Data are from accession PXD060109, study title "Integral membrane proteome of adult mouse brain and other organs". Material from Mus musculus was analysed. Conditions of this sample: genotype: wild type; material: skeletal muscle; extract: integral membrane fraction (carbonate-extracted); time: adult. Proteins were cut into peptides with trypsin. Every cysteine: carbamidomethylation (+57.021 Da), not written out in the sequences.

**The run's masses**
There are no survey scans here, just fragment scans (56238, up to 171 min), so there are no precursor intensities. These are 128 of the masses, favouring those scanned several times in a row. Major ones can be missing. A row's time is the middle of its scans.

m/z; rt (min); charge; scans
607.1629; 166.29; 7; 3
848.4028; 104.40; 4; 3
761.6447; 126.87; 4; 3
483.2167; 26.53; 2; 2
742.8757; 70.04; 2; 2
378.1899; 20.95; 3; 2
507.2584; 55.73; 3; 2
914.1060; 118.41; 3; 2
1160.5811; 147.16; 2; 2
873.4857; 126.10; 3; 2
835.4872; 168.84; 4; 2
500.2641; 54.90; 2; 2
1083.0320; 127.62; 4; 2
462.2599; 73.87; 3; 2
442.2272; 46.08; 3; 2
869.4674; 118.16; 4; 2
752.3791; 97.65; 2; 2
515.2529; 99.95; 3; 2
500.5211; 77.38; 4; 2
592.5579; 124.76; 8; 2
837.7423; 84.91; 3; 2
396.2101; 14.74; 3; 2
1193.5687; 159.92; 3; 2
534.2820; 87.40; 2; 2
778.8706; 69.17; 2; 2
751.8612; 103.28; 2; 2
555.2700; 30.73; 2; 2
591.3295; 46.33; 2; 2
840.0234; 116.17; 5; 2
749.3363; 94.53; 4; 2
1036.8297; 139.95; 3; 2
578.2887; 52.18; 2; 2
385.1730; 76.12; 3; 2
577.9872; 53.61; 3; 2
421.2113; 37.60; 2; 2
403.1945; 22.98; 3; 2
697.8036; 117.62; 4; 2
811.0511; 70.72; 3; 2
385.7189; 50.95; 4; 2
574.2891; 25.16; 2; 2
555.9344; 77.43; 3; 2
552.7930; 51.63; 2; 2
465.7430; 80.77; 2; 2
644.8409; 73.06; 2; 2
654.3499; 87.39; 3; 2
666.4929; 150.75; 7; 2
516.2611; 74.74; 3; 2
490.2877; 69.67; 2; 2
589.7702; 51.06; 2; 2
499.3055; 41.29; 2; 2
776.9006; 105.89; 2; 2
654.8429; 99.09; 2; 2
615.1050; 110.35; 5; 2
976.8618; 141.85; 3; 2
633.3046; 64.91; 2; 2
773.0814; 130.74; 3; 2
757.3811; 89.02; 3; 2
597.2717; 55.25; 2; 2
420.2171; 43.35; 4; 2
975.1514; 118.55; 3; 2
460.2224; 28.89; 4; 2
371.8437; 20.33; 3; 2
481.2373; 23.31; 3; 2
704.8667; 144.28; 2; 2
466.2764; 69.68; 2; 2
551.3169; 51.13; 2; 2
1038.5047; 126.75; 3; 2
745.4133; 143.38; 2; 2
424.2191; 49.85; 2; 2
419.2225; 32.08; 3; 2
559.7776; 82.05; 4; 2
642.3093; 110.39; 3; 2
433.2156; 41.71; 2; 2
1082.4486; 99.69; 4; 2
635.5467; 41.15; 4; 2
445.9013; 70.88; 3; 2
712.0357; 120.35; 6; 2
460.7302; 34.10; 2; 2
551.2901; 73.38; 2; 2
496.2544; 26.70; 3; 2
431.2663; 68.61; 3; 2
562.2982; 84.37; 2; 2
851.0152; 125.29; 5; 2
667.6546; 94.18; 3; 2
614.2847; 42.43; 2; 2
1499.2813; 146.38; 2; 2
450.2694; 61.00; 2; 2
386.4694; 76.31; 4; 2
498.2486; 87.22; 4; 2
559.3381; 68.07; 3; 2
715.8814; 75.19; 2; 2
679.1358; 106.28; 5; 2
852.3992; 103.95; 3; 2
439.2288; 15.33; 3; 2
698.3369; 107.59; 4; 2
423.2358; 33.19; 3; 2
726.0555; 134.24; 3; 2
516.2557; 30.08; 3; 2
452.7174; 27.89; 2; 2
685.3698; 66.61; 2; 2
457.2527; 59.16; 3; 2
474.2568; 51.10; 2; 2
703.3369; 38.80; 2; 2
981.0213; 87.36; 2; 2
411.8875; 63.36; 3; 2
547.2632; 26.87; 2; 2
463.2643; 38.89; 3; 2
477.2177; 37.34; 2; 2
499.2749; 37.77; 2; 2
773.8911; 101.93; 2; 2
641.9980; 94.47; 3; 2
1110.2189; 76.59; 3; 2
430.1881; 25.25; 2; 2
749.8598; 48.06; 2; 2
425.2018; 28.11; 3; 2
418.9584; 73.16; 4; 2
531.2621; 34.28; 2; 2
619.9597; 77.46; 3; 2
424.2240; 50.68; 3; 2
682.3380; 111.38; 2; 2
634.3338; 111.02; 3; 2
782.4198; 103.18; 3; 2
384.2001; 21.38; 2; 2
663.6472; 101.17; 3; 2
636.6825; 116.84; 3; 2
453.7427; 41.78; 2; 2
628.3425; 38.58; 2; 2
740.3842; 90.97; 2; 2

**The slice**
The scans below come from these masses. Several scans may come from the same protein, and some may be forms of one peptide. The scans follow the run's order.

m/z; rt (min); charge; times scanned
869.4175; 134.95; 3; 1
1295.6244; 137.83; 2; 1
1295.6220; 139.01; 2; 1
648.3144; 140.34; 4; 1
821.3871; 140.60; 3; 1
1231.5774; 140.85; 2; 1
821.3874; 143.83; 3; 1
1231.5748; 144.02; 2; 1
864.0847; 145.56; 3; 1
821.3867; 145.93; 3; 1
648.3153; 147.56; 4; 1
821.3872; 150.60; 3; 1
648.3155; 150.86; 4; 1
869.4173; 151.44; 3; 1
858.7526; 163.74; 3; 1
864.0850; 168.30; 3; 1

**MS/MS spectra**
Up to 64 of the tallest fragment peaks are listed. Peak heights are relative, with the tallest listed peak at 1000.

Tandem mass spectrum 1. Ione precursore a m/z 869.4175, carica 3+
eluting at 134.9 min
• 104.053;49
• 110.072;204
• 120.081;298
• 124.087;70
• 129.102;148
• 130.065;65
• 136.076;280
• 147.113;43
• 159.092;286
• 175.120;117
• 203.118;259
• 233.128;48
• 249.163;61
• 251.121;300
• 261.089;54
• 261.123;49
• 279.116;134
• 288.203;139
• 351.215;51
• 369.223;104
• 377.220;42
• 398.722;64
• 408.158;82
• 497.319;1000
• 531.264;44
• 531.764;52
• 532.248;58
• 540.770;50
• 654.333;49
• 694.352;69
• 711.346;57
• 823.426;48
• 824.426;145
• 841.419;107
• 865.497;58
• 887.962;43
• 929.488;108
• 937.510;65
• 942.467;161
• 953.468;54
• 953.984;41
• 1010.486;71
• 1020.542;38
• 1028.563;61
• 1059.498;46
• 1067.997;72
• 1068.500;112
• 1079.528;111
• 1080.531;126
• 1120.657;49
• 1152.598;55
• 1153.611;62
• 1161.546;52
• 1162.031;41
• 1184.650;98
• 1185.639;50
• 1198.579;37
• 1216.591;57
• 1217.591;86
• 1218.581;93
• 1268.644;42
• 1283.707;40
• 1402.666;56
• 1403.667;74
Annotated peaks: 147.113 y1; 497.319 y4; 249.163 y4++; 929.488 y8; 1028.563 y9; 1184.650 y11; 1283.707 y12; 953.984 y17++; 279.116 b2; 408.158 b3; 129.102 y1-H2O; 251.121 a2; 351.215 int(PPR); 104.053 imm M; 120.081 imm F; 136.076 imm Y
Hits:
  FMEYEM[+15.9949]DLTFVGVVGM[+15.9949]LDPPRK (90%)
Protein: Sarcoplasmic/endoplasmic reticulum calcium ATPase 1 (Atp2a1, Q8R429)

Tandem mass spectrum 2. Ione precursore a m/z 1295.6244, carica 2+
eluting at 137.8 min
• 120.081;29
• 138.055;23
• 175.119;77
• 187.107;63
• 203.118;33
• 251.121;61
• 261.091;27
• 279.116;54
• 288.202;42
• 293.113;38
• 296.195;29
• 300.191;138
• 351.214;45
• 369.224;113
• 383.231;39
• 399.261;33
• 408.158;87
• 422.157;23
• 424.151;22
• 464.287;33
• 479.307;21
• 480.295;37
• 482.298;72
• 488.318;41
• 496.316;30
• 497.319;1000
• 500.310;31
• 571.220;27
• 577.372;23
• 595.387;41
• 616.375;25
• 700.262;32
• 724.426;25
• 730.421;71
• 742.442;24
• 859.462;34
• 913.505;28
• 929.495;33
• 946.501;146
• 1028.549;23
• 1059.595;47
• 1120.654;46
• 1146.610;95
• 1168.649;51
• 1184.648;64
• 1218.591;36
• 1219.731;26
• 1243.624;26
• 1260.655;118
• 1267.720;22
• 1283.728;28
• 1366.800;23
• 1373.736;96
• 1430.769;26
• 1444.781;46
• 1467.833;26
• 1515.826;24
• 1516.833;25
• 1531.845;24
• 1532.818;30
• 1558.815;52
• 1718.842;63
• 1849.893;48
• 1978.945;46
Relative to scan 1, this peptide measures about 16.00 Da lighter. The peaks in common include that scan's b2, b3, y4, y8, y9, y11 and y12.
Annotated peaks: 497.319 y4; 929.495 y8; 1028.549 y9; 1184.648 y11; 1283.728 y12; 1430.769 y13; 1531.845 y14; 279.116 b2; 408.158 b3; 571.220 b4; 700.262 b5; 479.307 y4-H2O; 480.295 y4-NH3; 1467.833 y14-CH4SO; 251.121 a2; 351.214 int(PPR); 422.157 int(EYE); 424.151 int(MEY); 120.081 imm F
Hits:
  FMEYEMDLTFVGVVGM[+15.9949]LDPPRK (90%)
  FMEYEM[+15.9949]DLTFVGVVGMLDPPRK (5%)
Protein: Sarcoplasmic/endoplasmic reticulum calcium ATPase 1 (Atp2a1, Q8R429)

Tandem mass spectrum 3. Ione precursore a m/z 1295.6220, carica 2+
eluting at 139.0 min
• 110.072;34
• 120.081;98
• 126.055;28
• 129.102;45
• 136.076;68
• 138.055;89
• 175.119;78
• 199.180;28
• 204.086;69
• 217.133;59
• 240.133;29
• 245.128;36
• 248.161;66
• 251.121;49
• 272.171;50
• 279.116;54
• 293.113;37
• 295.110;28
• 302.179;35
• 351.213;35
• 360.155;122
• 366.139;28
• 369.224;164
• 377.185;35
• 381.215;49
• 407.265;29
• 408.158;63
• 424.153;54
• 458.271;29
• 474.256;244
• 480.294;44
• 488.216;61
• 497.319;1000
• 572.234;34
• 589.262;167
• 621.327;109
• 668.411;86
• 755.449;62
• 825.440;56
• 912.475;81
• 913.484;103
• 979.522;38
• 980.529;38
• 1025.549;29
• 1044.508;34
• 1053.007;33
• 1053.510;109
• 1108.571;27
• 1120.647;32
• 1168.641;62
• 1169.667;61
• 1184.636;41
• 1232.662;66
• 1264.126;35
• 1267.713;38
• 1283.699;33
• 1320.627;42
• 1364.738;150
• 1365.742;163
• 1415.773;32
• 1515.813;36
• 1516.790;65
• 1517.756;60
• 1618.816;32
The same precursor as scan 2. A modification may sit on another residue here, which would move the fragments between the two sites. Shared peaks include that scan's b2, b3 and y4.
Annotated peaks: 497.319 y4; 913.484 y8; 1168.641 y11; 1267.713 y12; 1515.813 y14; 279.116 b2; 408.158 b3; 129.102 y1-H2O; 480.294 y4-NH3; 251.121 a2; 351.213 int(PPR); 360.155 int(MLD); 424.153 int(MEY); 120.081 imm F; 136.076 imm Y
Hits:
  FMEYEM[+15.9949]DLTFVGVVGMLDPPRK (75%)
  FM[+15.9949]EYEMDLTFVGVVGMLDPPRK (15%)
Protein: Sarcoplasmic/endoplasmic reticulum calcium ATPase 1 (Atp2a1, Q8R429)

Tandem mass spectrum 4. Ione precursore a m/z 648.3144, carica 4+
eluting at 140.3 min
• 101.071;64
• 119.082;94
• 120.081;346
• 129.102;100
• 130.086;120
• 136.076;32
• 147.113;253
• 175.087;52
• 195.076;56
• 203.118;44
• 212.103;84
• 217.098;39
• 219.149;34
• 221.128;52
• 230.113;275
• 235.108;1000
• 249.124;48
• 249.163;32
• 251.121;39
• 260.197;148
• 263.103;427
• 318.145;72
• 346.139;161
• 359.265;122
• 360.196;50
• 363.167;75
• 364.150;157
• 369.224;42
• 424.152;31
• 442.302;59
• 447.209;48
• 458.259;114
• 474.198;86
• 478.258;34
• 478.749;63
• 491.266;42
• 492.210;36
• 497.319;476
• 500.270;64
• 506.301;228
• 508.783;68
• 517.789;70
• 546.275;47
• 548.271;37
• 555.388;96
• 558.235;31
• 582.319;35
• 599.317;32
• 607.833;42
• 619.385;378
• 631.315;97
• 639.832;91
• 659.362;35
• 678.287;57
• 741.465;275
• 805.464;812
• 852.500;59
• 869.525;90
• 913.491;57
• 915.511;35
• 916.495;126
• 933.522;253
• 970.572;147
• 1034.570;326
Annotated peaks: 147.113 y1; 497.319 y4; 249.163 y4++; 913.491 y8; 424.152 b3; 129.102 y1-H2O; 130.086 y1-NH3; 120.081 imm F; 136.076 imm Y
Hits:
  FM[+15.9949]EYEMDLTFVGVVGMLDPPRK (40%)
  FMEYEM[+15.9949]DLTFVGVVGMLDPPRK (20%)
Protein: Sarcoplasmic/endoplasmic reticulum calcium ATPase 1 (Atp2a1, Q8R429), if the peptide is right

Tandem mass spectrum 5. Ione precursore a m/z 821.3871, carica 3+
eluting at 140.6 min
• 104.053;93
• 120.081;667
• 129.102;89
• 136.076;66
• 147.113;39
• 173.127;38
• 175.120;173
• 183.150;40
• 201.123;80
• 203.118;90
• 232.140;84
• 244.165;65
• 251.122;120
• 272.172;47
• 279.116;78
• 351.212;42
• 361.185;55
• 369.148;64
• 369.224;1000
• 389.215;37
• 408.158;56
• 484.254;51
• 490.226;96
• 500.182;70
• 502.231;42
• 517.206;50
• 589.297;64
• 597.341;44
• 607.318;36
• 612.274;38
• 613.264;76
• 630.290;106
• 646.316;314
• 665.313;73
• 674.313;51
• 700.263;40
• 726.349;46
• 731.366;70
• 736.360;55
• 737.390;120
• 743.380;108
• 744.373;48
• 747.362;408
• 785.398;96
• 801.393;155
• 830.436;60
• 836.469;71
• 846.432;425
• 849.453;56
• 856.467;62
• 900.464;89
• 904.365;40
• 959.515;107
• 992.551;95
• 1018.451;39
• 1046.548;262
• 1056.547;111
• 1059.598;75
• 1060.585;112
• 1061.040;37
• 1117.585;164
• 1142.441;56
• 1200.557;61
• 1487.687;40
Compared with scan 2, the neutral mass is about 128.09 Da lighter. Recurring here: that scan's b2, b3 and b5. Shifted by that mass: that scan's y4 to 369.224 (y3 here), y8 to 801.393 (y7 here), y9 to 900.464 (y8 here), y11 to 1056.547 (y10 here).
Annotated peaks: 175.120 y1; 272.172 y2; 369.224 y3; 484.254 y4; 597.341 y5; 744.373 y6; 801.393 y7; 900.464 y8; 1056.547 y10; 279.116 b2; 408.158 b3; 700.263 b5; 351.212 y3-H2O; 726.349 y6-H2O; 737.390 y7-CH4SO; 836.469 y8-CH4SO; 992.551 y10-CH4SO; 1142.441 b9-H2O; 251.122 a2; 104.053 imm M; 120.081 imm F; 136.076 imm Y
Hits:
  FMEYEMDLTFVGVVGM[+15.9949]LDPPR (99%)
Protein: Sarcoplasmic/endoplasmic reticulum calcium ATPase 1 (Atp2a1, Q8R429)
Likely interfering peptide: QAADMILLDDNFASIVTGVEEGR/3 at m/z 822.07, with 232.140 y2; 361.185 y3; 490.226 y4; 517.206 b5; 589.297 y5; 630.290 b6; 646.316 y6; 743.380 b7; 747.362 y7; 846.432 y8; 856.467 b8; 959.515 y9; 1046.548 y10; 1117.585 y11; 1200.557 b11

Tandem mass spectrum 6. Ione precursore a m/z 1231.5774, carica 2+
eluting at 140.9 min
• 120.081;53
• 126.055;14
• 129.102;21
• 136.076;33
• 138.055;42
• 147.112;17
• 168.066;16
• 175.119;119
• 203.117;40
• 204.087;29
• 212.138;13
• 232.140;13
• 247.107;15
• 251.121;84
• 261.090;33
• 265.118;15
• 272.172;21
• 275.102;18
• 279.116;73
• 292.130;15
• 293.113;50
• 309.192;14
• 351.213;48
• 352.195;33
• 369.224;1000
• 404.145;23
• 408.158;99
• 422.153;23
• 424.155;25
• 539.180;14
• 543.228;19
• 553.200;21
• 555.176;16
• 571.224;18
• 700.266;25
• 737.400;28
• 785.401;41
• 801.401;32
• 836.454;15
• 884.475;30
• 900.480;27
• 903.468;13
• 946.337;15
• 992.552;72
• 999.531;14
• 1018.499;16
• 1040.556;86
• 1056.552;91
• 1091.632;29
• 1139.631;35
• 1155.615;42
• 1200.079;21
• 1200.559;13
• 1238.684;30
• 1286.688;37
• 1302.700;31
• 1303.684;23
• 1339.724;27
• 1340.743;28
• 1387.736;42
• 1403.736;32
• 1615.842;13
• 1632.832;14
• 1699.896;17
Same neutral mass as scan 5, in a different charge state and at about the same time. A modification may sit on another residue here, which would move the fragments between the two sites. The peaks in common include scan 5's b2, b3, b5, y1, y2 and y3.
Annotated peaks: 175.119 y1; 272.172 y2; 369.224 y3; 785.401 y7; 884.475 y8; 1040.556 y10; 1139.631 y11; 1286.688 y12; 1387.736 y13; 1615.842 y15; 279.116 b2; 408.158 b3; 571.224 b4; 700.266 b5; 351.213 y3-H2O; 352.195 y3-NH3; 251.121 a2; 543.228 a4; 261.090 int(ME); 265.118 int(EY-CO); 275.102 int(EY-H2O); 293.113 int(EY); 404.145 int(EYE-H2O); 422.153 int(EYE); 424.155 int(MEY); 553.200 int(MEYE); 555.176 int(YEM[+15.9949]D); 120.081 imm F; 136.076 imm Y
Hits:
  FMEYEM[+15.9949]DLTFVGVVGMLDPPR (85%)
  FMEYEMDLTFVGVVGM[+15.9949]LDPPR (15%)
Protein: Sarcoplasmic/endoplasmic reticulum calcium ATPase 1 (Atp2a1, Q8R429)

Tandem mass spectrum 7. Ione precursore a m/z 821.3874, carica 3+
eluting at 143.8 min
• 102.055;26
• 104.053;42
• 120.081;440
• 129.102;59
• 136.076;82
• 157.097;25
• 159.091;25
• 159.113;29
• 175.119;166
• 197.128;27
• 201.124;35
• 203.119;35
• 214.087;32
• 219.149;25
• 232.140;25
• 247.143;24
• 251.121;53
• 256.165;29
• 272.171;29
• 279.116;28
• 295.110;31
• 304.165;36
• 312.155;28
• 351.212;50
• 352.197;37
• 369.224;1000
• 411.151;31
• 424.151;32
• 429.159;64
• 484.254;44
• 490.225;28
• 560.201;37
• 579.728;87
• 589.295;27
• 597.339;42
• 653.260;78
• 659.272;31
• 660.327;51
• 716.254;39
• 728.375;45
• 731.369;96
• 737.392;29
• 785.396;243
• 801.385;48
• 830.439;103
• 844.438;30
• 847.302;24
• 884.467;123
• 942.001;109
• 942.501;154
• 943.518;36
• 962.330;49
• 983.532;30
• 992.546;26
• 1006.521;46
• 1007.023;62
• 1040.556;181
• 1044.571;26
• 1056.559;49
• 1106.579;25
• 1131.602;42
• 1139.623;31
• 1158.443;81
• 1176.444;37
Same neutral mass as scan 6, in a different charge state, but 3 min later. A modification may sit on another residue here, which would move the fragments between the two sites. Recurring here: that scan's y1, y2, y3, y7, y8, y10 and y11.
Annotated peaks: 175.119 y1; 272.171 y2; 369.224 y3; 484.254 y4; 597.339 y5; 728.375 y6; 785.396 y7; 884.467 y8; 983.532 y9; 1040.556 y10; 1139.623 y11; 295.110 b2; 424.151 b3; 716.254 b5; 847.302 b6; 962.330 b7; 1176.444 b9; 351.212 y3-H2O; 352.197 y3-NH3; 1158.443 b9-H2O; 129.102 int(VG-CO); 157.097 int(VG); 219.149 int(FV-CO); 247.143 int(FV); 256.165 int(VGV); 304.165 int(FVG); 102.055 imm E; 104.053 imm M; 120.081 imm F; 136.076 imm Y
Hits:
  FM[+15.9949]EYEMDLTFVGVVGMLDPPR (95%)
Protein: Sarcoplasmic/endoplasmic reticulum calcium ATPase 1 (Atp2a1, Q8R429)

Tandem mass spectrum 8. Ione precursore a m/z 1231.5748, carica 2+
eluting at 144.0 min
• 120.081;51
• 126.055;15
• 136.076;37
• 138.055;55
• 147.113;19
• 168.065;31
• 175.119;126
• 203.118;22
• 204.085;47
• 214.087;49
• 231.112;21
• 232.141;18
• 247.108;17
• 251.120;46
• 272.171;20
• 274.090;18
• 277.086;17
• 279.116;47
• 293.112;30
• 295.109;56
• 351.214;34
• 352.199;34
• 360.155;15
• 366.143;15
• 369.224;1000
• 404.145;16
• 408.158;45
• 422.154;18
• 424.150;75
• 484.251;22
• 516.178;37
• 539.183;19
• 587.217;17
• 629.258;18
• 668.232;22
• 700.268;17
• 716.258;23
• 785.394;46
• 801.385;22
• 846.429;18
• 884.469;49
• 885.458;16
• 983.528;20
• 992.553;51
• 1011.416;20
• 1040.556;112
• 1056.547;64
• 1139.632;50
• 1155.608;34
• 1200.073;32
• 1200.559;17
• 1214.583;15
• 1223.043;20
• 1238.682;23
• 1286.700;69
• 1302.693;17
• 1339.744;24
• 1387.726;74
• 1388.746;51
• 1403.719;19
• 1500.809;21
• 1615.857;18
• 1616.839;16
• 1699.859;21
Same neutral mass as scan 5, at another charge, but 3 min later. A modification may sit on another residue here, which would move the fragments between the two sites. Shared peaks include that scan's y1, y2, y3 and y4.
Annotated peaks: 175.119 y1; 272.171 y2; 369.224 y3; 484.251 y4; 785.394 y7; 884.469 y8; 983.528 y9; 1040.556 y10; 1139.632 y11; 1286.700 y12; 1387.726 y13; 1500.809 y14; 1615.857 y15; 295.109 b2; 424.150 b3; 587.217 b4; 716.258 b5; 351.214 y3-H2O; 352.199 y3-NH3; 231.112 b2-CH4SO; 360.155 b3-CH4SO; 1011.416 b8-CH4SO; 1223.043 parent-NH3++; 277.086 int(M[+15.9949]E); 293.112 int(EY); 404.145 int(EYE-H2O); 422.154 int(EYE); 539.183 int(YEMD); 120.081 imm F; 136.076 imm Y
Hits:
  FM[+15.9949]EYEMDLTFVGVVGMLDPPR (75%)
  FMEYEM[+15.9949]DLTFVGVVGMLDPPR (25%)
Protein: Sarcoplasmic/endoplasmic reticulum calcium ATPase 1 (Atp2a1, Q8R429)

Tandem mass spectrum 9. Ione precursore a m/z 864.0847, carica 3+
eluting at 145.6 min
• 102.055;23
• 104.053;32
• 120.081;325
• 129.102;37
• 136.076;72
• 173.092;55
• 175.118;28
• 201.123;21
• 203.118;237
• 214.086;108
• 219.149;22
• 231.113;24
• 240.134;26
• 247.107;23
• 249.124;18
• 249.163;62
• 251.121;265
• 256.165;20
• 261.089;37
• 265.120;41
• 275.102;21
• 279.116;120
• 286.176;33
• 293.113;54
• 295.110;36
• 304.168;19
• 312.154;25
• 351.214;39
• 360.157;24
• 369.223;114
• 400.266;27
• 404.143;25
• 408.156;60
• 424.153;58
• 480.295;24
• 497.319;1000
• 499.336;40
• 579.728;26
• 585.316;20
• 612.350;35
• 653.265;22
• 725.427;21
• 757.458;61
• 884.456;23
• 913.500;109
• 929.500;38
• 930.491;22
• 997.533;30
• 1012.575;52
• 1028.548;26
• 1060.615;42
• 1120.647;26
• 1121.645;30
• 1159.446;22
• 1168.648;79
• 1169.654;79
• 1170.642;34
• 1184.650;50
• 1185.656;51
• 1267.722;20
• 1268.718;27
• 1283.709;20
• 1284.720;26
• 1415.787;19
The same neutral mass as scan 2, at another charge, but 8 min later. A modification may sit on another residue here, which would move the fragments between the two sites. Recurring here: scan 2's b2, b3 and y4.
Annotated peaks: 400.266 y3; 497.319 y4; 249.163 y4++; 612.350 y5; 725.427 y6; 913.500 y8; 1012.575 y9; 1168.648 y11; 1267.722 y12; 279.116 b2; 408.156 b3; 129.102 y1-H2O; 480.295 y4-NH3; 251.121 a2; 231.113 int(TF-H2O); 249.124 int(TF); 256.165 int(VGV); 261.089 int(ME); 265.120 int(EY-CO); 275.102 int(EY-H2O); 293.113 int(EY); 304.168 int(FVG); 351.214 int(PPR); 360.157 int(MLD); 424.153 int(MEY); 102.055 imm E; 104.053 imm M; 120.081 imm F; 136.076 imm Y; 1169.654 y11 M+1; 1268.718 y12 M+1
Hits:
  FMEYEM[+15.9949]DLTFVGVVGMLDPPRK (65%)
  FM[+15.9949]EYEMDLTFVGVVGMLDPPRK (15%)
  FMEYEMDLTFVGVVGM[+15.9949]LDPPRK (5%)
Protein: Sarcoplasmic/endoplasmic reticulum calcium ATPase 1 (Atp2a1, Q8R429)

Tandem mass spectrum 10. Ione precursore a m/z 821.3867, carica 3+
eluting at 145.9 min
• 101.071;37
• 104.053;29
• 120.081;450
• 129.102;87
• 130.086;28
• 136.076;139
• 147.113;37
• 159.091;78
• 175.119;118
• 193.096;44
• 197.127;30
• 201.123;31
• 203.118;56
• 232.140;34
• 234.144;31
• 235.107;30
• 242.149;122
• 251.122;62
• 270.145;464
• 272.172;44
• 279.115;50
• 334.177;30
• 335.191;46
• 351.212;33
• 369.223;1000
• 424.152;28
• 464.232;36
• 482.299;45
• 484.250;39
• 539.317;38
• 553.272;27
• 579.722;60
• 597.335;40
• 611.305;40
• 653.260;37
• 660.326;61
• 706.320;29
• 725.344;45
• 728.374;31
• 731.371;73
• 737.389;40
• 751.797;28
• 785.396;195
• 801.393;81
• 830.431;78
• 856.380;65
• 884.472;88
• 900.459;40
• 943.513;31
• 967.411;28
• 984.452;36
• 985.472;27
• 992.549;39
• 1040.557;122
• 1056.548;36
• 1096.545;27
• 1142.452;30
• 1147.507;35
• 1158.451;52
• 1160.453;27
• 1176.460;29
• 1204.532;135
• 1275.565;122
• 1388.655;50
The same precursor as scan 5, but 5 min later. A modification may sit on another residue here, which would move the fragments between the two sites. Recurring here: that scan's b2, y1, y2, y3, y4 and y5.
Annotated peaks: 175.119 y1; 272.172 y2; 369.223 y3; 484.250 y4; 597.335 y5; 728.374 y6; 785.396 y7; 884.472 y8; 1040.557 y10; 279.115 b2; 1176.460 b9; 351.212 y3-H2O; 1158.451 b9-H2O; 251.122 a2; 424.152 int(MEY); 104.053 imm M; 120.081 imm F; 136.076 imm Y
Hits:
  FMEYEM[+15.9949]DLTFVGVVGMLDPPR (85%)
  FM[+15.9949]EYEMDLTFVGVVGMLDPPR (10%)
Protein: Sarcoplasmic/endoplasmic reticulum calcium ATPase 1 (Atp2a1, Q8R429)

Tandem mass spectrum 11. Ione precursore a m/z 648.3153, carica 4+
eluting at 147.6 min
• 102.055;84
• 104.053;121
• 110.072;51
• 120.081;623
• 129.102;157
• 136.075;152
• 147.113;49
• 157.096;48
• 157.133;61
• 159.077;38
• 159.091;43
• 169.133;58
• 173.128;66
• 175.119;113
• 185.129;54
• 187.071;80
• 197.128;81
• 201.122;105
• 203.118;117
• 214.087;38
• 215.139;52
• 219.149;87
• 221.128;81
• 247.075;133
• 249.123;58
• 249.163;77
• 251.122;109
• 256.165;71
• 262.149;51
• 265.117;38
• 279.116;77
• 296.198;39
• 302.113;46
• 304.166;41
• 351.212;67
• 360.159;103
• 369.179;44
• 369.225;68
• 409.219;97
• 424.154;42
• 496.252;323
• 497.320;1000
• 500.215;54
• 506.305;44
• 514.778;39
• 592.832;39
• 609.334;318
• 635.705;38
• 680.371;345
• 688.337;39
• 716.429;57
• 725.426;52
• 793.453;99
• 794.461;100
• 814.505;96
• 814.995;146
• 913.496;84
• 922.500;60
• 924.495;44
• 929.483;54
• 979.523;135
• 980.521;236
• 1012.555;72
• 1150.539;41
Annotated peaks: 147.113 y1; 497.320 y4; 249.163 y4++; 725.426 y6; 929.483 y8; 514.778 y9++; 592.832 y11++; 279.116 b2; 129.102 y1-H2O; 251.122 a2; 256.165 int(VGV); 304.166 int(FVG); 351.212 int(PPR); 424.154 int(MEY); 102.055 imm E; 104.053 imm M; 120.081 imm F; 136.075 imm Y
Hits:
  FMEYEMDLTFVGVVGM[+15.9949]LDPPRK (50%)
  FMEYEM[+15.9949]DLTFVGVVGMLDPPRK (35%)
  FM[+15.9949]EYEMDLTFVGVVGMLDPPRK (5%)
Protein: Sarcoplasmic/endoplasmic reticulum calcium ATPase 1 (Atp2a1, Q8R429)
Likely interfering peptide: MDLMSALSLGELALSFSR/3 at m/z 647.67, with 175.119 y1; 247.075 b2; 262.149 y2; 360.159 b3; 409.219 y3; 496.252 y4; 609.334 y5; 680.371 y6; 793.453 y7; 922.500 y8; 979.523 y9

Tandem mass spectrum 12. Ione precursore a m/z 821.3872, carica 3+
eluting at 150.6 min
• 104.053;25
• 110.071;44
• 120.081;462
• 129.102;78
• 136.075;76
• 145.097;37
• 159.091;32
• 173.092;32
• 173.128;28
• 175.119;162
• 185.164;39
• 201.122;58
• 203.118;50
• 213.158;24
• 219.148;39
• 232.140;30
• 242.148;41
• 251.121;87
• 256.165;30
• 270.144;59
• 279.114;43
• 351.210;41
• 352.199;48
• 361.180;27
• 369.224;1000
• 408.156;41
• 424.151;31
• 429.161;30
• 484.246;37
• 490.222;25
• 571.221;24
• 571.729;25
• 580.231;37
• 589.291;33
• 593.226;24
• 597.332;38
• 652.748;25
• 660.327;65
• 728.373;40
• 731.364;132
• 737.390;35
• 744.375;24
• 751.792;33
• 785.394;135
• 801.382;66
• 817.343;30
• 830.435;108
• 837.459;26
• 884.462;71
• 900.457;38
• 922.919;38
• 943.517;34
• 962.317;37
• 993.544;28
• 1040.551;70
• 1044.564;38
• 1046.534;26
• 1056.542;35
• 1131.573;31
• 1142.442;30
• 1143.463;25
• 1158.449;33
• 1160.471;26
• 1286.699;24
The same precursor as scan 5, but 10 min later. A modification may sit on another residue here, which would move the fragments between the two sites. Shared peaks include that scan's b2, b3, y1, y3, y4 and y5.
Annotated peaks: 175.119 y1; 369.224 y3; 484.246 y4; 597.332 y5; 728.373 y6; 785.394 y7; 884.462 y8; 1040.551 y10; 1286.699 y12; 279.114 b2; 408.156 b3; 571.221 b4; 962.317 b7; 351.210 y3-H2O; 352.199 y3-NH3; 1158.449 b9-H2O; 251.121 a2; 256.165 int(VGV); 424.151 int(MEY); 104.053 imm M; 120.081 imm F; 136.075 imm Y
Hits:
  FMEYEM[+15.9949]DLTFVGVVGMLDPPR (99%)
Protein: Sarcoplasmic/endoplasmic reticulum calcium ATPase 1 (Atp2a1, Q8R429)

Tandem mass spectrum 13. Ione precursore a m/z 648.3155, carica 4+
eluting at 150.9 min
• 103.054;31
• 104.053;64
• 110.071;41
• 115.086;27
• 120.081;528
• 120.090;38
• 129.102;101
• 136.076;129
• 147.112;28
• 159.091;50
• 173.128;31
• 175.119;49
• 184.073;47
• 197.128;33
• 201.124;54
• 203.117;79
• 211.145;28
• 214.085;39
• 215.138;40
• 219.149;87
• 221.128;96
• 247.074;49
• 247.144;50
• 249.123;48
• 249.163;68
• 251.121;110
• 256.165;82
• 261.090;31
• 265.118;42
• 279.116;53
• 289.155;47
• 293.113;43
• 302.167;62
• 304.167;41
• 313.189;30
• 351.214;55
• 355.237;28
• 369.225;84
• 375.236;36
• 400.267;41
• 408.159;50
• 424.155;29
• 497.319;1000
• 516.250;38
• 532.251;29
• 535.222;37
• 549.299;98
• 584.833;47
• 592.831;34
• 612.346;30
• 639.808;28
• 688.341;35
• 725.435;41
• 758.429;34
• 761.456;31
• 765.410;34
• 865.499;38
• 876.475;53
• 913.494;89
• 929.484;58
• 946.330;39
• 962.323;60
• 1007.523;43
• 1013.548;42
Same neutral mass as scan 2, in a different charge state, but 13 min later. A modification may sit on another residue here, which would move the fragments between the two sites. The peaks in common include that scan's b2, b3 and y4.
Annotated peaks: 147.112 y1; 400.267 y3; 497.319 y4; 249.163 y4++; 612.346 y5; 725.435 y6; 913.494 y8; 584.833 y11++; 758.429 y14++; 279.116 b2; 408.159 b3; 962.323 b7; 129.102 y1-H2O; 251.121 a2; 197.128 int(LT-H2O); 215.138 int(LT); 219.149 int(FV-CO); 221.128 int(TF-CO); 247.144 int(FV); 249.123 int(TF); 256.165 int(VGV); 261.090 int(ME); 265.118 int(EY-CO); 293.113 int(EY); 304.167 int(FVG); 313.189 int(GVVG); 351.214 int(PPR); 355.237 int(VGVV); 424.155 int(MEY); 104.053 imm M; 120.081 imm F; 136.076 imm Y
Hits:
  FMEYEM[+15.9949]DLTFVGVVGMLDPPRK (90%)
  FMEYEMDLTFVGVVGM[+15.9949]LDPPRK (10%)
Protein: Sarcoplasmic/endoplasmic reticulum calcium ATPase 1 (Atp2a1, Q8R429)

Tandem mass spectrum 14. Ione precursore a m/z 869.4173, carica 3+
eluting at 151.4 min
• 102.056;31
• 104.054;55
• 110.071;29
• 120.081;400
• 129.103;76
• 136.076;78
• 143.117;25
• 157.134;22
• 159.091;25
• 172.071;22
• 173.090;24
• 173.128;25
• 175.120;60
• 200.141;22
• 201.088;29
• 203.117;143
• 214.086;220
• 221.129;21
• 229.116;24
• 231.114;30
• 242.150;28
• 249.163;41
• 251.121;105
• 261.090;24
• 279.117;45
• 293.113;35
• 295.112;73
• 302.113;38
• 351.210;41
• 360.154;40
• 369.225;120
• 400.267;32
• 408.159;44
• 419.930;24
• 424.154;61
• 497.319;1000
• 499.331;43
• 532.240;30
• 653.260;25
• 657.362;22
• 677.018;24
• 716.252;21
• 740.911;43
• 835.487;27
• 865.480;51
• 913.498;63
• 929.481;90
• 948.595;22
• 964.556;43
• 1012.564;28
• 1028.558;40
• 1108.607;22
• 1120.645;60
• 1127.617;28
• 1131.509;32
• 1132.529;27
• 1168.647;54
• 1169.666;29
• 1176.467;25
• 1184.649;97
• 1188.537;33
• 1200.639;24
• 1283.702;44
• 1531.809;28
The same precursor as scan 1, but 16 min later. A modification may sit on another residue here, which would move the fragments between the two sites. Shared peaks include that scan's y4, y4++, y8, y9, y11 and y12.
Annotated peaks: 400.267 y3; 497.319 y4; 249.163 y4++; 929.481 y8; 1028.558 y9; 1127.617 y10; 1184.649 y11; 1283.702 y12; 1531.809 y14; 295.112 b2; 424.154 b3; 716.252 b5; 1176.467 b9; 129.103 y1-H2O; 964.556 y9-CH4SO; 1120.645 y11-CH4SO; 231.114 b2-CH4SO; 360.154 b3-CH4SO; 229.116 int(DL); 261.090 int(EM); 293.113 int(EY); 102.056 imm E; 104.054 imm M; 120.081 imm F; 136.076 imm Y
Hits:
  FM[+15.9949]EYEMDLTFVGVVGM[+15.9949]LDPPRK (55%)
  FMEYEM[+15.9949]DLTFVGVVGM[+15.9949]LDPPRK (45%)
Protein: Sarcoplasmic/endoplasmic reticulum calcium ATPase 1 (Atp2a1, Q8R429)

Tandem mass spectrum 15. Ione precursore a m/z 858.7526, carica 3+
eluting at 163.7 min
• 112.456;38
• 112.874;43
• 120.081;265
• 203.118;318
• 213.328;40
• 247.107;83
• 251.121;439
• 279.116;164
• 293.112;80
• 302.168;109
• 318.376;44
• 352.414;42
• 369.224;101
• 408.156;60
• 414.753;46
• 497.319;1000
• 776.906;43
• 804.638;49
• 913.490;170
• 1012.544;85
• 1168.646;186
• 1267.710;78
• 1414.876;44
Compared with scan 13, the neutral mass is about 16.00 Da lighter. Shared peaks include scan 13's b2, b3, y4 and y8.
Annotated peaks: 497.319 y4; 913.490 y8; 1012.544 y9; 1168.646 y11; 1267.710 y12; 279.116 b2; 408.156 b3; 251.121 a2; 293.112 int(EY); 120.081 imm F
Hits:
  FMEYEMDLTFVGVVGMLDPPRK (90%)
Protein: Sarcoplasmic/endoplasmic reticulum calcium ATPase 1 (Atp2a1, Q8R429)

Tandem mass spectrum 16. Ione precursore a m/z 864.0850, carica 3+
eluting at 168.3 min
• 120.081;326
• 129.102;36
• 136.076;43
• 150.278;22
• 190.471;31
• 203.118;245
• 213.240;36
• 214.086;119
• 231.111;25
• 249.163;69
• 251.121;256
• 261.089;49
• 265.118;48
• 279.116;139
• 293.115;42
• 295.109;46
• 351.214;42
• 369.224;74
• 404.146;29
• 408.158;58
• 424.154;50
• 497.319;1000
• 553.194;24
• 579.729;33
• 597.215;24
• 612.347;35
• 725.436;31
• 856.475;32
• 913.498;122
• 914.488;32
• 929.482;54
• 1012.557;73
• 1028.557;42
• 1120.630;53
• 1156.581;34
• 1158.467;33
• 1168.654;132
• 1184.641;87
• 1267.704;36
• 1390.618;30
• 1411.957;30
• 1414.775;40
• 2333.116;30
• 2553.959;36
Same neutral mass as scan 13, in a different charge state, but 17 min later. Shared peaks include that scan's b2, b3, y4, y4++, y5, y6 and y8.
Annotated peaks: 497.319 y4; 249.163 y4++; 612.347 y5; 725.436 y6; 856.475 y7; 913.498 y8; 1012.557 y9; 1168.654 y11; 1267.704 y12; 1414.775 y13; 1156.581 y20++; 279.116 b2; 408.158 b3; 129.102 y1-H2O; 1158.467 b9-H2O; 251.121 a2; 261.089 int(ME); 265.118 int(EY-CO); 293.115 int(EY); 351.214 int(PPR); 424.154 int(MEY); 553.194 int(MEYE); 120.081 imm F; 136.076 imm Y
Hits:
  FMEYEM[+15.9949]DLTFVGVVGMLDPPRK (95%)
Protein: Sarcoplasmic/endoplasmic reticulum calcium ATPase 1 (Atp2a1, Q8R429)

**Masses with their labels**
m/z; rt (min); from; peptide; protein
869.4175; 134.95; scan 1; FMEYEM[+15.9949]DLTFVGVVGM[+15.9949]LDPPRK; Atp2a1
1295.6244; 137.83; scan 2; FMEYEMDLTFVGVVGM[+15.9949]LDPPRK (site uncertain); Atp2a1
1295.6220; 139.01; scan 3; FMEYEM[+15.9949]DLTFVGVVGMLDPPRK (site uncertain); Atp2a1
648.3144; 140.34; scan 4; FM[+15.9949]EYEMDLTFVGVVGMLDPPRK (only a guess); Atp2a1, if the peptide is right
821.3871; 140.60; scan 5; FMEYEMDLTFVGVVGM[+15.9949]LDPPR; Atp2a1
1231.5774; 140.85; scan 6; FMEYEM[+15.9949]DLTFVGVVGMLDPPR (site uncertain); Atp2a1
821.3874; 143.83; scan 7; FM[+15.9949]EYEMDLTFVGVVGMLDPPR; Atp2a1
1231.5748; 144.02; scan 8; FM[+15.9949]EYEMDLTFVGVVGMLDPPR (site uncertain); Atp2a1
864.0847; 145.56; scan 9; FMEYEM[+15.9949]DLTFVGVVGMLDPPRK (site uncertain); Atp2a1
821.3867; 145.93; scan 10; FMEYEM[+15.9949]DLTFVGVVGMLDPPR (site uncertain); Atp2a1
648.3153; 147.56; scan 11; FMEYEMDLTFVGVVGM[+15.9949]LDPPRK (site uncertain); Atp2a1
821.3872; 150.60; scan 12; FMEYEM[+15.9949]DLTFVGVVGMLDPPR; Atp2a1
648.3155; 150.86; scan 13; FMEYEM[+15.9949]DLTFVGVVGMLDPPRK (site uncertain); Atp2a1
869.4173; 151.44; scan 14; FM[+15.9949]EYEMDLTFVGVVGM[+15.9949]LDPPRK (site uncertain); Atp2a1
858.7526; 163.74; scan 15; FMEYEMDLTFVGVVGMLDPPRK; Atp2a1
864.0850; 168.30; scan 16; FMEYEM[+15.9949]DLTFVGVVGMLDPPRK; Atp2a1

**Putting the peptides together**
- Scans 1, 2, 3, 5, 6, 7, 8, 9, 10, 11, 12, 13, 14, 15 and 16: 2 peptides of Sarcoplasmic/endoplasmic reticulum calcium ATPase 1 (Atp2a1, Q8R429). These scans cover residues 584-605 of its 994 residues. Scan 4 may belong here too.